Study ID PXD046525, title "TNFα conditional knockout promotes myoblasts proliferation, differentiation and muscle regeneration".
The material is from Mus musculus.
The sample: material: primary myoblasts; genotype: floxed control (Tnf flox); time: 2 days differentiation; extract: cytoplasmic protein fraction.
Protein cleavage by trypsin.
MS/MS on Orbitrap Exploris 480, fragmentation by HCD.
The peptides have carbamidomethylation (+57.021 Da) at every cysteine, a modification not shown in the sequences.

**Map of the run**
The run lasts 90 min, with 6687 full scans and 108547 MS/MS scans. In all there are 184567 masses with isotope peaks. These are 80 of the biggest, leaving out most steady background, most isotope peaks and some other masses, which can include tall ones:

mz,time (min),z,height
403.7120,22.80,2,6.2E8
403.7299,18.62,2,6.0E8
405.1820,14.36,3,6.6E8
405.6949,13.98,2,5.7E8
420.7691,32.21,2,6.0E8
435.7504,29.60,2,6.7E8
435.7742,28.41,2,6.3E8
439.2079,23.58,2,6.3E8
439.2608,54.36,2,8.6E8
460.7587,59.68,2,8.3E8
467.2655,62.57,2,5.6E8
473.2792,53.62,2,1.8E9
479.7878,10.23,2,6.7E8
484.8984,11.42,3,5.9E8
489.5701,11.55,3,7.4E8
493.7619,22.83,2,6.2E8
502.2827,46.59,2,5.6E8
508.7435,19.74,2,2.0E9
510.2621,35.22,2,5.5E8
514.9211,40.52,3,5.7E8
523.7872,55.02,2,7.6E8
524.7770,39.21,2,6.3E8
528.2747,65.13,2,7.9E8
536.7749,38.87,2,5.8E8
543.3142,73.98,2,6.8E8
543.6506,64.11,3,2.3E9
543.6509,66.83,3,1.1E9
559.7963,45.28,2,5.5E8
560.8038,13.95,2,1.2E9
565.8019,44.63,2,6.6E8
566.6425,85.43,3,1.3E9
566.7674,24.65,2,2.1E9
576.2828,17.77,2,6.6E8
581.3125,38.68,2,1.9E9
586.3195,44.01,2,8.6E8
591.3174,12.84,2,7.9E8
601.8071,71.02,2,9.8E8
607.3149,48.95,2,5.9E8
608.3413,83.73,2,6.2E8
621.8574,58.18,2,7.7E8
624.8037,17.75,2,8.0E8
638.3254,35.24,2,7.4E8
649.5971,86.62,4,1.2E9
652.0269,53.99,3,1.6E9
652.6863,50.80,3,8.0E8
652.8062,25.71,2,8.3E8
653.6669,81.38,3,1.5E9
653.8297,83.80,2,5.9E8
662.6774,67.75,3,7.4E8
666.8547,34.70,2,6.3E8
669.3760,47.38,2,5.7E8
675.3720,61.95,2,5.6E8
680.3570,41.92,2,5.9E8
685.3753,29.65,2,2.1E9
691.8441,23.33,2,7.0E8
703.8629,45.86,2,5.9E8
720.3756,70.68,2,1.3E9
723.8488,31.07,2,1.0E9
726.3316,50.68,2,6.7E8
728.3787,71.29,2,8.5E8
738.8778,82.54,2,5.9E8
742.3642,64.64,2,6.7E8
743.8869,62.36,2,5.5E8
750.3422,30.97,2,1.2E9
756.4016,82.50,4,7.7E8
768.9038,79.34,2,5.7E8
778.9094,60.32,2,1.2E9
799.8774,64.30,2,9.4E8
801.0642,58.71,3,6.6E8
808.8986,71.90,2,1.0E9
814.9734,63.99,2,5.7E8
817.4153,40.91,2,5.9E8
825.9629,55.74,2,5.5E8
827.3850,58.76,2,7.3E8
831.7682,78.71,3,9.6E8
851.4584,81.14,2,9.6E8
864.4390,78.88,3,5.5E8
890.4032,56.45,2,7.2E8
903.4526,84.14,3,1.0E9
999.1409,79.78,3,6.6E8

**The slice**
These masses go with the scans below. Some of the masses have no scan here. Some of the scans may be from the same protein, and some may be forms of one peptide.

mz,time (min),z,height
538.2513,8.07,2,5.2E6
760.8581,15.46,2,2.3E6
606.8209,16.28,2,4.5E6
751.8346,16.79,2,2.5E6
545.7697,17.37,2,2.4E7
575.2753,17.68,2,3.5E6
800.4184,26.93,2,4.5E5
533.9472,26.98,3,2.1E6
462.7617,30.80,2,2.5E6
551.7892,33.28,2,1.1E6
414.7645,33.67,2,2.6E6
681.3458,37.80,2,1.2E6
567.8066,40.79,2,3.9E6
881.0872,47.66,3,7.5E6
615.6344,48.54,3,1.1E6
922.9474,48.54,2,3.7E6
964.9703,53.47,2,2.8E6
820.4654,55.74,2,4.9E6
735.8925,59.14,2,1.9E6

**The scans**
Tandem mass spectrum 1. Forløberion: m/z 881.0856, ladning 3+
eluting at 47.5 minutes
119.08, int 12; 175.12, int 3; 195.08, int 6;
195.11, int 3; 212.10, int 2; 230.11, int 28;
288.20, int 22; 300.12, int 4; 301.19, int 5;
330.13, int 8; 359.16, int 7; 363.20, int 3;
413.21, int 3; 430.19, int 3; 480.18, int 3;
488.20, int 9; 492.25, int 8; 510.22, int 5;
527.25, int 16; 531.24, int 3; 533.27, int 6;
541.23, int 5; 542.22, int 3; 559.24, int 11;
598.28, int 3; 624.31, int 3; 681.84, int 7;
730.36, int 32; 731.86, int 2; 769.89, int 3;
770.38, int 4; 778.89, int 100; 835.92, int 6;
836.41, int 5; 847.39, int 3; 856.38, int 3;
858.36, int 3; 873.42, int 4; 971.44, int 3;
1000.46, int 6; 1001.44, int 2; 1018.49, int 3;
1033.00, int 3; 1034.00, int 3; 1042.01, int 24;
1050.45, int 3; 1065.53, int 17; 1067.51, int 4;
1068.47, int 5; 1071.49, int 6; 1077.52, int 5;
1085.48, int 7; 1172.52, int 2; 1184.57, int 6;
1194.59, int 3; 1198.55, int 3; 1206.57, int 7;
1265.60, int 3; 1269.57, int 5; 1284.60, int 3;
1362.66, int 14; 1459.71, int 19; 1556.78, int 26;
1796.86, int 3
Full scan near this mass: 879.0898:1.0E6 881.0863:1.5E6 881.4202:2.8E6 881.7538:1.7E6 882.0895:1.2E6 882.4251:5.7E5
Sequence: TQEEAPSDLNPPPAEPEEHLGDLR (prob. 99%)
From: EH domain-binding protein 1-like protein 1 (Ehbp1l1, Q99MS7)
Fragment annotation:
175.12: y1
195.11: int. PP
212.10: b2-H2O
230.11: b2
288.20: y2
300.12: int. PSD
330.13: int. EEA
359.16: b3
363.20: int. PPPA
430.19: int. SDLN
488.20: b4
492.25: int. PPPAE
527.25: int. PSDLN
531.24: a5
533.27: y9 2+
541.23: b5-H2O
559.24: b5
624.31: y11-H2O 2+
681.84: y12 2+
730.36: y13 2+
769.89: y14-H2O 2+
770.38: y14-NH3 2+
778.89: y14 2+
835.92: y15 2+
858.36: b8
971.44: b9
1033.00: y19-H2O 2+
1042.01: y19 2+
1065.53: y9
1077.52: y20 2+
1085.48: b10
1194.59: y10
1206.57: y22 2+
1265.60: y11
1362.66: y12
1459.71: y13
1556.78: y14

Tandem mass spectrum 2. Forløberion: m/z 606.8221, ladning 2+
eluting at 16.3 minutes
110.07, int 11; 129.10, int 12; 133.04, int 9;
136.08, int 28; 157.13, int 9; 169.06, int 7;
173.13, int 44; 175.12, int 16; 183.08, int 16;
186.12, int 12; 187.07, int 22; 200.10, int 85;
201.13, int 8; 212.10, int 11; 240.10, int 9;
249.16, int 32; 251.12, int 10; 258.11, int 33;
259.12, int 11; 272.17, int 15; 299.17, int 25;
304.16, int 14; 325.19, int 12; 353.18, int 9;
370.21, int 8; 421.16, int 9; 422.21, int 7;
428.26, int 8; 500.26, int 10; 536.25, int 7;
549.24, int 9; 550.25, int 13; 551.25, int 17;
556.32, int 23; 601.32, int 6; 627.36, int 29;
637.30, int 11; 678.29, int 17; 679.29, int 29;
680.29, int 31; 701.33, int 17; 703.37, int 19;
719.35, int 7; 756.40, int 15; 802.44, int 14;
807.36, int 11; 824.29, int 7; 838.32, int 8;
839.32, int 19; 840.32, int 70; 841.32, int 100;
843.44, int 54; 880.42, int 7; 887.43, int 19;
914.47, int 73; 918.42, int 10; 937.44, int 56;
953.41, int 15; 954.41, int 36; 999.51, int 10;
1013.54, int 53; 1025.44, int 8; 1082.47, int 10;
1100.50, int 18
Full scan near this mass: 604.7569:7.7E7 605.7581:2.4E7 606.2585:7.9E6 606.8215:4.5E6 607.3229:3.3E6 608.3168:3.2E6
Sequence: AQVASEAGAGVPR (prob. 99%)
From: EH domain-binding protein 1-like protein 1 (Ehbp1l1, Q99MS7)
Fragment annotation:
175.12: y1
183.08: b2-NH3
200.10: b2
240.10: int. EAG-H2O
258.11: int. EAG
272.17: y2
299.17: b3
325.19: int. AGVP
353.18: b4-NH3
370.21: b4
428.26: y4
556.32: y6
627.36: y7
756.40: y8
843.44: y9
914.47: y10
1013.54: y11

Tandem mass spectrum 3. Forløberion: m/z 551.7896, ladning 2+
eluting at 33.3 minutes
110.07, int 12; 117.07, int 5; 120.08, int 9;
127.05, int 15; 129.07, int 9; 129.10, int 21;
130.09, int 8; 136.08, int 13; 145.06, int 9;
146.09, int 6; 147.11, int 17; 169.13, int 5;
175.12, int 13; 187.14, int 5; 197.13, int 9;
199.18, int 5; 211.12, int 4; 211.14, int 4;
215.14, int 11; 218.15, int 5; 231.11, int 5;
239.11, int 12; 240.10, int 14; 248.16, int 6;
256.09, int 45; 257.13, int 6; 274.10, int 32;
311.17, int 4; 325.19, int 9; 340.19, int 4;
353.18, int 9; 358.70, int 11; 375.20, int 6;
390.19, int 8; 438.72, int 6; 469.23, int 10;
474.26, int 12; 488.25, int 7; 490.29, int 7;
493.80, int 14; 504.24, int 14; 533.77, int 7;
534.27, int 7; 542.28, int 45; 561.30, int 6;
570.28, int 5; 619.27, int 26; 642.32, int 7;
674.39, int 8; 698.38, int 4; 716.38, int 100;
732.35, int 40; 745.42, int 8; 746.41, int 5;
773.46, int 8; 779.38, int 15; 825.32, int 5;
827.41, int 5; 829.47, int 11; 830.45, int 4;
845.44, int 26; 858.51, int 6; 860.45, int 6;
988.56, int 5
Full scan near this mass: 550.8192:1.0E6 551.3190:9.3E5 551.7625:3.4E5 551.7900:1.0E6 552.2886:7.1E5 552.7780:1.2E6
Sequence: GSEIPELETK (prob. 90%)
From: EH domain-binding protein 1-like protein 1 (Ehbp1l1, Q99MS7)
Fragment annotation:
117.07: a2
127.05: b2-H2O
129.10: y1-H2O
130.09: y1-NH3
145.06: b2
147.11: y1
248.16: y2
256.09: b3-H2O
274.10: b3
340.19: int. EIP
358.70: y6 2+
469.23: int. EIPE
490.29: y4
570.28: int. PELET
698.38: y6-H2O
716.38: y6
829.47: y7

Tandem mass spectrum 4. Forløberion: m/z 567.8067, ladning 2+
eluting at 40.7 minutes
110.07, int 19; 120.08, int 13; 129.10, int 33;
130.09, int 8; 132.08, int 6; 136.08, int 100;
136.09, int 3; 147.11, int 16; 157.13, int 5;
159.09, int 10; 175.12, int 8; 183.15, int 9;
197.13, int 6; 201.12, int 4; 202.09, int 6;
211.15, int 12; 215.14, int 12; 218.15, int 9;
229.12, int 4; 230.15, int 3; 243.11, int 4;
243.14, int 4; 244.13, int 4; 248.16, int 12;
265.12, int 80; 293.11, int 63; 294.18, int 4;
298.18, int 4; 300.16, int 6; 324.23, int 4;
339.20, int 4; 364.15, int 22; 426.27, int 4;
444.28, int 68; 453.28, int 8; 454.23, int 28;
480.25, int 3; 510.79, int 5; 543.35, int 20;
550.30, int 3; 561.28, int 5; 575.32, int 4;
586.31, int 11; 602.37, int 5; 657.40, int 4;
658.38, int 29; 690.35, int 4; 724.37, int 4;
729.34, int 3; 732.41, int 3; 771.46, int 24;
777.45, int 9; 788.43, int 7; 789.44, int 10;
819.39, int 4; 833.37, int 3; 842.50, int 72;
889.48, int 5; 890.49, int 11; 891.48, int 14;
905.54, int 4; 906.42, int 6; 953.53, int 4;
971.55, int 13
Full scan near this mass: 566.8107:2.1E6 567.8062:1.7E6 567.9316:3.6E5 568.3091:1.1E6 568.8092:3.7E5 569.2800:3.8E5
Sequence: YEALDVPVTK (prob. 99%)
From: EH domain-binding protein 1-like protein 1 (Ehbp1l1, Q99MS7)
Fragment annotation:
129.10: y1-H2O
130.09: y1-NH3
136.08: Imm-Y
147.11: y1
197.13: int. VP
201.12: int. VT
229.12: int. LD
230.15: y2-H2O
248.16: y2
265.12: a2
293.11: b2
298.18: int. PVT
300.16: int. ALD
364.15: b3
426.27: y4-H2O
444.28: y4
543.35: y5
658.38: y6
771.46: y7
842.50: y8
953.53: y9-H2O
971.55: y9

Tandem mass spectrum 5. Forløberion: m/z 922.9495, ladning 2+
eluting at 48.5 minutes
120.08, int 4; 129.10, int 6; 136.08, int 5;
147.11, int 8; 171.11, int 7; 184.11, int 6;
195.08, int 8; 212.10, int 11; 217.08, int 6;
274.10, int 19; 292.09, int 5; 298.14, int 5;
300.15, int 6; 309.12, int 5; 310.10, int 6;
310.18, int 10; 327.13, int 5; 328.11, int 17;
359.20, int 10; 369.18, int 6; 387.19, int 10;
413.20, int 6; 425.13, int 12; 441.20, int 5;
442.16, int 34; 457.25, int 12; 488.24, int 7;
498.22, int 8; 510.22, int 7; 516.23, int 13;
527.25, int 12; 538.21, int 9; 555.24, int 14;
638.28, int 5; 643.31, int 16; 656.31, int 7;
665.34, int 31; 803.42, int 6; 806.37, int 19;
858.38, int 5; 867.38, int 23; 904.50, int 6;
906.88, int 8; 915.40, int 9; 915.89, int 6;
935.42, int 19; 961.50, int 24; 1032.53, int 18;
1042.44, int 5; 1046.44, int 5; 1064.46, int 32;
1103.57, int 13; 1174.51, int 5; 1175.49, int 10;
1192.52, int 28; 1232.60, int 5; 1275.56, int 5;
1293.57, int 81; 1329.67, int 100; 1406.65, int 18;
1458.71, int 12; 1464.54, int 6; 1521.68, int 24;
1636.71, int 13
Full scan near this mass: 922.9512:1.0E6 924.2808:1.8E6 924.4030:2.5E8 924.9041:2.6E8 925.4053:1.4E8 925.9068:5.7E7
Sequence: SEGLEPEAAGTAESEVLR (prob. 99%)
From: EH domain-binding protein 1-like protein 1 (Ehbp1l1, Q99MS7)
Fragment annotation:
217.08: b2
274.10: b3
298.14: int. PEA
300.15: int. EGL
359.20: a4
369.18: b4-H2O
387.19: b4
488.24: a5
498.22: b5-H2O
516.23: b5
527.25: int. PEAAGT
665.34: y13 2+
961.50: y9
1032.53: y10
1103.57: y11
1329.67: y13
1458.71: y14

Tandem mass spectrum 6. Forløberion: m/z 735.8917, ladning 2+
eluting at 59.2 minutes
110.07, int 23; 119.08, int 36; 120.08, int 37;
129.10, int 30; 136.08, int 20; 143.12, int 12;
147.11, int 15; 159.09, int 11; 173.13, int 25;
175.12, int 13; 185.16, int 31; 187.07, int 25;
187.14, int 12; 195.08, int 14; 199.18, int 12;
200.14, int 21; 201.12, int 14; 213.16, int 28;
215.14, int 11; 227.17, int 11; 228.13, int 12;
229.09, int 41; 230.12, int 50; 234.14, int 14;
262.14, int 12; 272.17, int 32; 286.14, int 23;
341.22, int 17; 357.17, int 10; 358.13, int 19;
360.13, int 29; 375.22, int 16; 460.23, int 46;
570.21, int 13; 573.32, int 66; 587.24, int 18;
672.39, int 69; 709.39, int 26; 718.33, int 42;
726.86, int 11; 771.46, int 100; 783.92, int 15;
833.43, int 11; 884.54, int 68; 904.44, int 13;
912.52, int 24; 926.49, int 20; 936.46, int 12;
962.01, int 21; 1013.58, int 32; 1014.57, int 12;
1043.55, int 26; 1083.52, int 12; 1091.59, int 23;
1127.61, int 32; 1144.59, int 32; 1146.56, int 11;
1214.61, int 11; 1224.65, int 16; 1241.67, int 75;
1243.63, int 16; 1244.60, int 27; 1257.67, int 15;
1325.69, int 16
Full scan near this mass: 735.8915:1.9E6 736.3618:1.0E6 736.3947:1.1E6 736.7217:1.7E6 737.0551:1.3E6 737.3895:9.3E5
Sequence: TQNNEIVVLGMPR (prob. 99%)
From: EH domain-binding protein 1-like protein 1 (Ehbp1l1, Q99MS7)
Fragment annotation:
175.12: y1
230.12: b2
272.17: y2
358.13: int. NNE
460.23: y4
570.21: b5-NH3
573.32: y5
587.24: b5
672.39: y6
771.46: y7
884.54: y8
1013.58: y9
1224.65: y11-NH3
1241.67: y11

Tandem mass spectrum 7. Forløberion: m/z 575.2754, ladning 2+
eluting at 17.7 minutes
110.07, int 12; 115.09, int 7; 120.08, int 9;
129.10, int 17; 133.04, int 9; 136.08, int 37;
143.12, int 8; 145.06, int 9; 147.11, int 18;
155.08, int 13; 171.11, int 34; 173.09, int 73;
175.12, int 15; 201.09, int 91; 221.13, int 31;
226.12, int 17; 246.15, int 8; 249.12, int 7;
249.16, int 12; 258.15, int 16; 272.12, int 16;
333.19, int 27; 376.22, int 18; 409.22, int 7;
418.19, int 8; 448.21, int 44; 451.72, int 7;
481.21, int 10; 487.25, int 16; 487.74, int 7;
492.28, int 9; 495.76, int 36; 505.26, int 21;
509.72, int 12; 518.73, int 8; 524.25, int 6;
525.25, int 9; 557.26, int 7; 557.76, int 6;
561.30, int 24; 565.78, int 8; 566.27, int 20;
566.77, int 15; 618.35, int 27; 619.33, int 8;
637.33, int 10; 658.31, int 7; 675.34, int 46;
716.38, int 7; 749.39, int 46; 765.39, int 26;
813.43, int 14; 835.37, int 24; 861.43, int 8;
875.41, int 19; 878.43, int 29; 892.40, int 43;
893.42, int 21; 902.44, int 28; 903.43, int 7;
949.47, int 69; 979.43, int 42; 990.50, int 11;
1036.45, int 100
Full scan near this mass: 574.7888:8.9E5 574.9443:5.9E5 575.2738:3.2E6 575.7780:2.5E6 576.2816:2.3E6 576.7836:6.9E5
Sequence: AEAEMLETQK (prob. 99%)
From: EH domain-binding protein 1-like protein 1 (Ehbp1l1, Q99MS7)
Fragment annotation:
129.10: y1-H2O
147.11: y1
173.09: a2
201.09: b2
258.15: y2-NH3
272.12: b3
376.22: y3
487.25: y4-H2O
505.26: y4
566.27: precursor-H2O 2+
566.77: precursor-NH3 2+
618.35: y5
749.39: y6
878.43: y7
949.47: y8

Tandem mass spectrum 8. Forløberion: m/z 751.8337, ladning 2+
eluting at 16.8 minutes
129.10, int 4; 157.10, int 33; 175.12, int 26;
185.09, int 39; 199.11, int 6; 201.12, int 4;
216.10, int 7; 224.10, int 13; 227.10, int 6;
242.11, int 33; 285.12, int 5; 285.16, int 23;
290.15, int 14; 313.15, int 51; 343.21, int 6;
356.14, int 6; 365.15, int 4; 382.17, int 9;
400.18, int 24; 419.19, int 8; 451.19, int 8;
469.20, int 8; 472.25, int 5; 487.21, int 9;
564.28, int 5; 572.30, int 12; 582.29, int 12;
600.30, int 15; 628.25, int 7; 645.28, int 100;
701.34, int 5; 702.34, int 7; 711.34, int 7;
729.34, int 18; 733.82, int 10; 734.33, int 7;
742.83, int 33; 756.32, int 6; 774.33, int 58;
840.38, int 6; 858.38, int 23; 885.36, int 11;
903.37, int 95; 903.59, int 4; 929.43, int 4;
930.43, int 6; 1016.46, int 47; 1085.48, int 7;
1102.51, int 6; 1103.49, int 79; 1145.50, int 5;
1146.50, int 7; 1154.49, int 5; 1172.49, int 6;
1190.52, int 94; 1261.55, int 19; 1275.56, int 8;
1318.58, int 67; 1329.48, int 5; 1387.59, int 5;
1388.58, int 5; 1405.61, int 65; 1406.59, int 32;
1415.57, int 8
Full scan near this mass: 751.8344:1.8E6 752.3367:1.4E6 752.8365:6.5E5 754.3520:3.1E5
Sequence: PSGASSLEEPEEDR (prob. 99%)
From: EH domain-binding protein 1-like protein 1 (Ehbp1l1, Q99MS7)
Fragment annotation:
157.10: a2
175.12: y1
185.09: b2
199.11: int. EP-CO
201.12: int. SL
216.10: int. SGA
224.10: b3-H2O
227.10: int. EP
242.11: b3
285.16: a4
290.15: y2
313.15: b4
356.14: int. EEP
382.17: b5-H2O
400.18: b5
419.19: y3
469.20: b6-H2O
487.21: b6
572.30: a7
582.29: b7-H2O
600.30: b7
645.28: y5
701.34: a8
711.34: b8-H2O
729.34: b8
742.83: precursor-H2O 2+
756.32: y6-H2O
774.33: y6
858.38: b9
885.36: y7-H2O
903.37: y7
1016.46: y8
1085.48: y9-H2O
1103.49: y9
1190.52: y10
1261.55: y11
1318.58: y12
1387.59: y13-H2O
1388.58: y13-NH3
1405.61: y13

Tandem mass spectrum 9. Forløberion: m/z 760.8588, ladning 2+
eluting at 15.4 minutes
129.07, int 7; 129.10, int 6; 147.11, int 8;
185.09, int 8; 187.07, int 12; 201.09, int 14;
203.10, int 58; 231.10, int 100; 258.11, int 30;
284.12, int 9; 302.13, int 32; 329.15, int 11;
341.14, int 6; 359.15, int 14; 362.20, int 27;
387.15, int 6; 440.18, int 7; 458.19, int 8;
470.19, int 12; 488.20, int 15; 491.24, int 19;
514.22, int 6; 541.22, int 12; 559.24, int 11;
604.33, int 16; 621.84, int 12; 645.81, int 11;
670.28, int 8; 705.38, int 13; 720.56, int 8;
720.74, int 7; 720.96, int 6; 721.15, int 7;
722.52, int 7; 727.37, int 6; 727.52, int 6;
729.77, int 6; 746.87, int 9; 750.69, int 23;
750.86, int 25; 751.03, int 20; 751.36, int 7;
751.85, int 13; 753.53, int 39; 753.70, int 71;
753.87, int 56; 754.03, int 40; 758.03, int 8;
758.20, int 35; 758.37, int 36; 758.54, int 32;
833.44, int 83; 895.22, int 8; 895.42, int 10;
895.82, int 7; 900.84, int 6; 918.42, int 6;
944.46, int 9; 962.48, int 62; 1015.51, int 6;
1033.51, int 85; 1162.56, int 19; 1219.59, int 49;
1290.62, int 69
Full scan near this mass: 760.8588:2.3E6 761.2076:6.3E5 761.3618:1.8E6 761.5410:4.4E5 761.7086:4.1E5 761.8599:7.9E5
Sequence: TEAGEAEAGTLESQK (prob. 99%)
From: EH domain-binding protein 1-like protein 1 (Ehbp1l1, Q99MS7)
Fragment annotation:
129.07: int. AG
129.10: y1-H2O
147.11: y1
187.07: int. GE
201.09: int. EA
203.10: a2
231.10: b2
258.11: int. EAG
284.12: b3-H2O
302.13: b3
329.15: int. AGEA
341.14: b4-H2O
359.15: b4
362.20: y3
387.15: int. EAGE
470.19: b5-H2O
488.20: b5
491.24: y4
541.22: b6-H2O
559.24: b6
604.33: y5
645.81: y13 2+
705.38: y6
751.85: precursor-H2O 2+
833.44: y8
944.46: y9-H2O
962.48: y9
1015.51: y10-H2O
1033.51: y10
1162.56: y11
1219.59: y12
1290.62: y13

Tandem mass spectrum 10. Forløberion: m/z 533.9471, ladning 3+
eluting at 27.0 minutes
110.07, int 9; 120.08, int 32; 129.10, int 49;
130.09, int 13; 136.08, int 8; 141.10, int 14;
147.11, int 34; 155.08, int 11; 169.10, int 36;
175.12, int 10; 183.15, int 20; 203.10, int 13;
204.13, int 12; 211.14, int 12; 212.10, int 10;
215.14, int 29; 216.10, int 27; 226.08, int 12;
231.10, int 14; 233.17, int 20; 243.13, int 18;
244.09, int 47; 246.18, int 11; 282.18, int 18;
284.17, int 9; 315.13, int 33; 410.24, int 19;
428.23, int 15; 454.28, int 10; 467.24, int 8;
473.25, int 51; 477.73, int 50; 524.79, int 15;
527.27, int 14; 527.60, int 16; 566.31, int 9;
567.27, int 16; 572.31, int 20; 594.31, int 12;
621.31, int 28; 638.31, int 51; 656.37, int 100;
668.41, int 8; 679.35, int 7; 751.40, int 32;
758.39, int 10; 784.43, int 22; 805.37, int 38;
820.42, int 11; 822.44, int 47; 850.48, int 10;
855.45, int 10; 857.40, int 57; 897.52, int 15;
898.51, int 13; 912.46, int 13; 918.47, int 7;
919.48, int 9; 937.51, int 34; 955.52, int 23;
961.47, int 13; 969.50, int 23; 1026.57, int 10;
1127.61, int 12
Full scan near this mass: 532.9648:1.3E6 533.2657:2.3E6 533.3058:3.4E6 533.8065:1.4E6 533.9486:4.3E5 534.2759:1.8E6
Sequence: IETETAGTETLGIHK (prob. 99%)
From: EH domain-binding protein 1-like protein 1 (Ehbp1l1, Q99MS7)
Fragment annotation:
110.07: Imm-H
129.10: y1-H2O
130.09: y1-NH3
147.11: y1
215.14: a2
243.13: b2
284.17: y2
454.28: y4
668.41: y6
679.35: y13 2+
898.51: y8
937.51: y9-H2O
955.52: y9
1026.57: y10
1127.61: y11
Another precursor seems to contribute: NEAIASFEGK/2 at m/z 533.27, with y2 204.13, b2 244.09, b3 315.13, y6 638.31, y7 751.40, y8 822.44

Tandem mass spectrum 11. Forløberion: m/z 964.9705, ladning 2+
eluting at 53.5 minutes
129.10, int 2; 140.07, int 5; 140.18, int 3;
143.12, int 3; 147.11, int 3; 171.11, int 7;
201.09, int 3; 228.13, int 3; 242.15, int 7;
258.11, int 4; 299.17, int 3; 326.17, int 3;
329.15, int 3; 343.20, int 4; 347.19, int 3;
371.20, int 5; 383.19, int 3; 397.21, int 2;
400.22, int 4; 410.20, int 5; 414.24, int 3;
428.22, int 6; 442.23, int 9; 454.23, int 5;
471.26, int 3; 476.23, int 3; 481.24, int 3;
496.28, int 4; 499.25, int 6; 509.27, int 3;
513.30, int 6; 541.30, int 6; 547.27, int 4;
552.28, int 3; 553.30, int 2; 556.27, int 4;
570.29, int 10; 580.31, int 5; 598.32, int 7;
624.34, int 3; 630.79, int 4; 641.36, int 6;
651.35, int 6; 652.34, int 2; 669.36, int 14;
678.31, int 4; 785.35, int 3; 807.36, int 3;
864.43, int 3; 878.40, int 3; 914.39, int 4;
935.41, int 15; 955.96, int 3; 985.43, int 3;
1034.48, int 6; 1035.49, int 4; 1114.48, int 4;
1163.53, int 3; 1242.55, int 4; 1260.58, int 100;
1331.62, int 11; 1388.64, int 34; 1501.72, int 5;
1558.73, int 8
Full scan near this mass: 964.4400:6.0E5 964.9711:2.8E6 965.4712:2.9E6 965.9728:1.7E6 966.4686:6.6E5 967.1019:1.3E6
Sequence: VAAEGLGAPEVGAEMAEAEK (prob. 99%)
From: EH domain-binding protein 1-like protein 1 (Ehbp1l1, Q99MS7)
Fragment annotation:
129.10: y1-H2O
143.12: a2
147.11: y1
171.11: b2
201.09: int. AE
228.13: int. GLG
242.15: b3
258.11: int. AEG
299.17: int. GLGA
326.17: int. PEV
329.15: int. AAEG
343.20: a4
347.19: y3
371.20: b4
383.19: int. PEVG
400.22: a5
410.20: b5-H2O
428.22: b5
454.23: int. PEVGA
476.23: y4
513.30: a6
541.30: b6
547.27: y5
580.31: b7-H2O
598.32: b7
630.79: y12 2+
641.36: a8
651.35: b8-H2O
669.36: b8
678.31: y6
807.36: y7
878.40: y8
935.41: y9
955.96: precursor-H2O 2+
1034.48: y10
1163.53: y11
1242.55: y12-H2O
1260.58: y12
1331.62: y13
1388.64: y14
1501.72: y15
1558.73: y16

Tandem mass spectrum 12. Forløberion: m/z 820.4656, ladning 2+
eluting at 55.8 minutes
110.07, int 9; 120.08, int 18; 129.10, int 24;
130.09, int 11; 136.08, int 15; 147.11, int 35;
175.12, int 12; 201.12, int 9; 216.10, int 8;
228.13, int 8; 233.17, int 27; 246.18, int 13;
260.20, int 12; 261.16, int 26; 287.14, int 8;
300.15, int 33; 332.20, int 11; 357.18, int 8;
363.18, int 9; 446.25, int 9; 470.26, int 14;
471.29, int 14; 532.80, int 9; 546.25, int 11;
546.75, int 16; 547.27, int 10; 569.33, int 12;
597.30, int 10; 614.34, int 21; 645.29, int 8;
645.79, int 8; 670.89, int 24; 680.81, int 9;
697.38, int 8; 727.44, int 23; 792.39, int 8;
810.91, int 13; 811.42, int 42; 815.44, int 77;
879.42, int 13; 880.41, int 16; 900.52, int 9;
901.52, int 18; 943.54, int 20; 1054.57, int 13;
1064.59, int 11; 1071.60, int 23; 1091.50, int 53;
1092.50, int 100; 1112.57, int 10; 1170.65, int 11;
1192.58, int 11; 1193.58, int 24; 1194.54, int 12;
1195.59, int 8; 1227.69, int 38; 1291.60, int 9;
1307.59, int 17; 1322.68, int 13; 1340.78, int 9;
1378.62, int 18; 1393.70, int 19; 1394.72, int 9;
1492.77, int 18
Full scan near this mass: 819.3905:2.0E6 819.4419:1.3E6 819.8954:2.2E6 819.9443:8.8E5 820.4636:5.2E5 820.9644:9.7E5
Sequence: ADILGVQKPGSWGALK (prob. 99%)
From: EH domain-binding protein 1-like protein 1 (Ehbp1l1, Q99MS7)
Fragment annotation:
129.10: y1-H2O
130.09: y1-NH3
147.11: y1
260.20: y2
300.15: b3
470.26: b5
569.33: b6
614.34: y12 2+
670.89: y13 2+
697.38: b7
727.44: y14 2+
815.44: y8
943.54: y9
1054.57: y10-NH3
1071.60: y10
1170.65: y11
1227.69: y12
1340.78: y13
Another precursor seems to contribute: IFANTPDSGCVLGMR/2 at m/z 819.39, with y1 175.12, b2 261.16, y3 363.18, y7 792.39, y8 879.42, y10 1091.50

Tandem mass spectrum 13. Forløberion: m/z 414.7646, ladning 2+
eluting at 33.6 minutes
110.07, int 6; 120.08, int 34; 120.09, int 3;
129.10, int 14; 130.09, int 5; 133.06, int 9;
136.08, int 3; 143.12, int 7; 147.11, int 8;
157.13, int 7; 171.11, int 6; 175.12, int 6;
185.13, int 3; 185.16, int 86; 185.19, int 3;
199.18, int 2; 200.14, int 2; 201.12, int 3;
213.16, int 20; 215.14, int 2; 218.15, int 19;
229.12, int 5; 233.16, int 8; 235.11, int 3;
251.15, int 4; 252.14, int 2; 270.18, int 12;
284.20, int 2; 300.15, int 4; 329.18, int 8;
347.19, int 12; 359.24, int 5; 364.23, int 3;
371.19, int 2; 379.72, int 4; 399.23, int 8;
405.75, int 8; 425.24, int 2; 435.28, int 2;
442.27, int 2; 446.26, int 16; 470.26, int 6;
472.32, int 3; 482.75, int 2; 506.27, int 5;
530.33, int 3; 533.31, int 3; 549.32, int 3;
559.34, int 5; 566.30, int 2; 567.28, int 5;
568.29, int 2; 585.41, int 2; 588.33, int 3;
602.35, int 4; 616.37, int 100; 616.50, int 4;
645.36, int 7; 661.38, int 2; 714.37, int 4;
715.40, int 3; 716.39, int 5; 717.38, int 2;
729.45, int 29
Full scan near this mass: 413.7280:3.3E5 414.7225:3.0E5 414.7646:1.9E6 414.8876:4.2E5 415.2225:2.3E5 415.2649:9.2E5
Sequence: VLGIVEAK (prob. 99%)
From: EH domain-binding protein 1-like protein 1 (Ehbp1l1, Q99MS7)
Fragment annotation:
129.10: y1-H2O
130.09: y1-NH3
143.12: int. LG-CO
147.11: y1
171.11: int. LG
185.16: a2
200.14: y2-H2O
201.12: y2-NH3
213.16: b2
218.15: y2
229.12: int. VE
270.18: b3
300.15: int. VEA
329.18: y3-H2O
347.19: y3
399.23: int. GIVE
446.26: y4
559.34: y5
616.37: y6
729.45: y7

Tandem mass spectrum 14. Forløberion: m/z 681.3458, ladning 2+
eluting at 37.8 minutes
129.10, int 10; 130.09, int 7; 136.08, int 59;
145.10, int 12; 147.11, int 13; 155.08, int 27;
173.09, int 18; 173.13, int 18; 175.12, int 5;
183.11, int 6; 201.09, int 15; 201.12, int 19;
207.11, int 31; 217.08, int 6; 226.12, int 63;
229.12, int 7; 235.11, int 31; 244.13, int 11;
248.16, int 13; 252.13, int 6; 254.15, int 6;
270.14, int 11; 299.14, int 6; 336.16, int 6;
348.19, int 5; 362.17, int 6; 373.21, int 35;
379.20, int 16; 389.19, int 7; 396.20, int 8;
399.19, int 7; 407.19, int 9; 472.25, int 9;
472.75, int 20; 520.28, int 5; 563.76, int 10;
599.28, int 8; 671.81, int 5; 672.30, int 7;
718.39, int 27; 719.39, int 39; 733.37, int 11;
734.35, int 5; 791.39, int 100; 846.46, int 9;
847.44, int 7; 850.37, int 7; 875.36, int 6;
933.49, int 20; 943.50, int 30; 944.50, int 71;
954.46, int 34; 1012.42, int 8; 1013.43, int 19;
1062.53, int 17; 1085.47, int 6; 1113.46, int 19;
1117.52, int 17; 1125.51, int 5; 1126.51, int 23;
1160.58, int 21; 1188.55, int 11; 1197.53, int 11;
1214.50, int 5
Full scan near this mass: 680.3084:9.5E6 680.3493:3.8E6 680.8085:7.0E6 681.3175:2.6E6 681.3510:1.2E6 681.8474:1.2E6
Sequence: EAVESLEEAGLSK (prob. 90%)
From: EH domain-binding protein 1-like protein 1 (Ehbp1l1, Q99MS7)
Fragment annotation:
129.10: y1-H2O
130.09: y1-NH3
147.11: y1
173.09: a2
201.09: b2
733.37: y7
846.46: y8
933.49: y9
1062.53: y10

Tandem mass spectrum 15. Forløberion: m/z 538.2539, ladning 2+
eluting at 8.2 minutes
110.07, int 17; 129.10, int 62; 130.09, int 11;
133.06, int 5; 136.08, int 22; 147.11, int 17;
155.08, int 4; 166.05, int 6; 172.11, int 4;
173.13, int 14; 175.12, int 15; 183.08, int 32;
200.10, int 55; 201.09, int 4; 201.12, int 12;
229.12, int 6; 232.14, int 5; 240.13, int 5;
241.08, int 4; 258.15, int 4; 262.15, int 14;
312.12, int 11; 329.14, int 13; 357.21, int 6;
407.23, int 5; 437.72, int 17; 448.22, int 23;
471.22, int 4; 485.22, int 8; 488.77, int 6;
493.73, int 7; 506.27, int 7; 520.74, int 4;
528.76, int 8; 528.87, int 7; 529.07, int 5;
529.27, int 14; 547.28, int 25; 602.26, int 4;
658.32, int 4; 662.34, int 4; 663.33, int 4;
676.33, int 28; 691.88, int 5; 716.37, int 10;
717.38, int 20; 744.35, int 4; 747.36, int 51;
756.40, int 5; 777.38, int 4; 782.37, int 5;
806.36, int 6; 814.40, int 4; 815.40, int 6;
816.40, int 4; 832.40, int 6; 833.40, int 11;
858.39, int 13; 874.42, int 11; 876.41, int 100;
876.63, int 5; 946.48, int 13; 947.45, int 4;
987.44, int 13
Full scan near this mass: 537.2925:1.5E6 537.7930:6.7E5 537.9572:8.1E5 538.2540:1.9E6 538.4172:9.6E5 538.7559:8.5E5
Sequence: AQEAEVGESR (prob. 99%)
From: EH domain-binding protein 1-like protein 1 (Ehbp1l1, Q99MS7)
Fragment annotation:
172.11: a2
175.12: y1
183.08: b2-NH3
200.10: b2
201.09: int. EA
201.12: int. EV-CO
229.12: int. EV
262.15: y2
312.12: b3-NH3
329.14: b3
448.22: y4
493.73: y9-H2O 2+
529.27: y5-H2O
547.28: y5
676.33: y6
747.36: y7
858.39: y8-H2O
876.41: y8
987.44: y9-NH3

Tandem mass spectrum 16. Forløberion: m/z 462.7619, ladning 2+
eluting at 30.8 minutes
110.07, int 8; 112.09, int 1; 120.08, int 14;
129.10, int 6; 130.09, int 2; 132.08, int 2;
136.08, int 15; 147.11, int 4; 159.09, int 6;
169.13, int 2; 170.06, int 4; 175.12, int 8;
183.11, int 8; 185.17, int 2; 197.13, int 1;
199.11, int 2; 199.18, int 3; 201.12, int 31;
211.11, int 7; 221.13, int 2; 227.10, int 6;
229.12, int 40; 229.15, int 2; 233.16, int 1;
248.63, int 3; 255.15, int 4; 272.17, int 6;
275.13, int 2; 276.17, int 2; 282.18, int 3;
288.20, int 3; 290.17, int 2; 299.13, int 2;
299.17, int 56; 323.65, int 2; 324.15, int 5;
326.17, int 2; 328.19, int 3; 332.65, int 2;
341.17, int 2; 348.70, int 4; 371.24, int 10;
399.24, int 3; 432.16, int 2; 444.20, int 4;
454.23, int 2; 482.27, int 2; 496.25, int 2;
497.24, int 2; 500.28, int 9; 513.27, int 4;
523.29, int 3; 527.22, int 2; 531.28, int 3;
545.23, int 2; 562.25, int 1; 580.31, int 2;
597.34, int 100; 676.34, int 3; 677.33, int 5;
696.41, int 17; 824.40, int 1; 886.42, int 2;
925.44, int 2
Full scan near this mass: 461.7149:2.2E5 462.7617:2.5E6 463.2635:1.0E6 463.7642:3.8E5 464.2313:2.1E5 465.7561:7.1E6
Sequence: EVVPEVPR (prob. 99%)
From: EH domain-binding protein 1-like protein 1 (Ehbp1l1, Q99MS7)
Fragment annotation:
112.09: Imm-R-NH3
169.13: int. VP-CO
175.12: y1
197.13: int. VP
199.11: int. PE-CO
201.12: a2
211.11: b2-H2O
227.10: int. PE
229.12: b2
255.15: y2-NH3
272.17: y2
290.17: y5-H2O 2+
299.17: y5 2+
326.17: int. VPE
328.19: b3
348.70: y6 2+
371.24: y3
482.27: y4-H2O
500.28: y4
580.31: y5-NH3
597.34: y5
696.41: y6

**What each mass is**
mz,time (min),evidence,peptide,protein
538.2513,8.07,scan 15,AQEAEVGESR,Ehbp1l1
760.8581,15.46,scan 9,TEAGEAEAGTLESQK,Ehbp1l1
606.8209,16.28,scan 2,AQVASEAGAGVPR,Ehbp1l1
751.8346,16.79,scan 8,PSGASSLEEPEEDR,Ehbp1l1
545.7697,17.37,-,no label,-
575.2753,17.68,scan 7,AEAEMLETQK,Ehbp1l1
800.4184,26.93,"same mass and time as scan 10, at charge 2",IETETAGTETLGIHK,Ehbp1l1
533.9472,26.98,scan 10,IETETAGTETLGIHK,Ehbp1l1
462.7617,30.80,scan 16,EVVPEVPR,Ehbp1l1
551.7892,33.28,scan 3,GSEIPELETK,Ehbp1l1
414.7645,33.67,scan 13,VLGIVEAK,Ehbp1l1
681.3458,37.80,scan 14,EAVESLEEAGLSK,Ehbp1l1
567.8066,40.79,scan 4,YEALDVPVTK,Ehbp1l1
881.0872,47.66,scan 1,TQEEAPSDLNPPPAEPEEHLGDLR,Ehbp1l1
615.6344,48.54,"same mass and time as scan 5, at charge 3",SEGLEPEAAGTAESEVLR,Ehbp1l1
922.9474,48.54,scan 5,SEGLEPEAAGTAESEVLR,Ehbp1l1
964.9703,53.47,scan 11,VAAEGLGAPEVGAEMAEAEK,Ehbp1l1
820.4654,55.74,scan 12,ADILGVQKPGSWGALK,Ehbp1l1
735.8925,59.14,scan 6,TQNNEIVVLGMPR,Ehbp1l1

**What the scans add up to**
- Scans 1, 2, 3, 4, 5, 6, 7, 8, 9, 10, 11, 12, 13, 14, 15 and 16: 16 peptides of EH domain-binding protein 1-like protein 1 (Ehbp1l1, Q99MS7). These scans cover residues 464-487, 548-557, 606-636, 695-729, 745-759, 976-985, 1012-1021, 1064-1089, 1097-1104, 1112-1119 and 1160-1199 of its 1716 residues.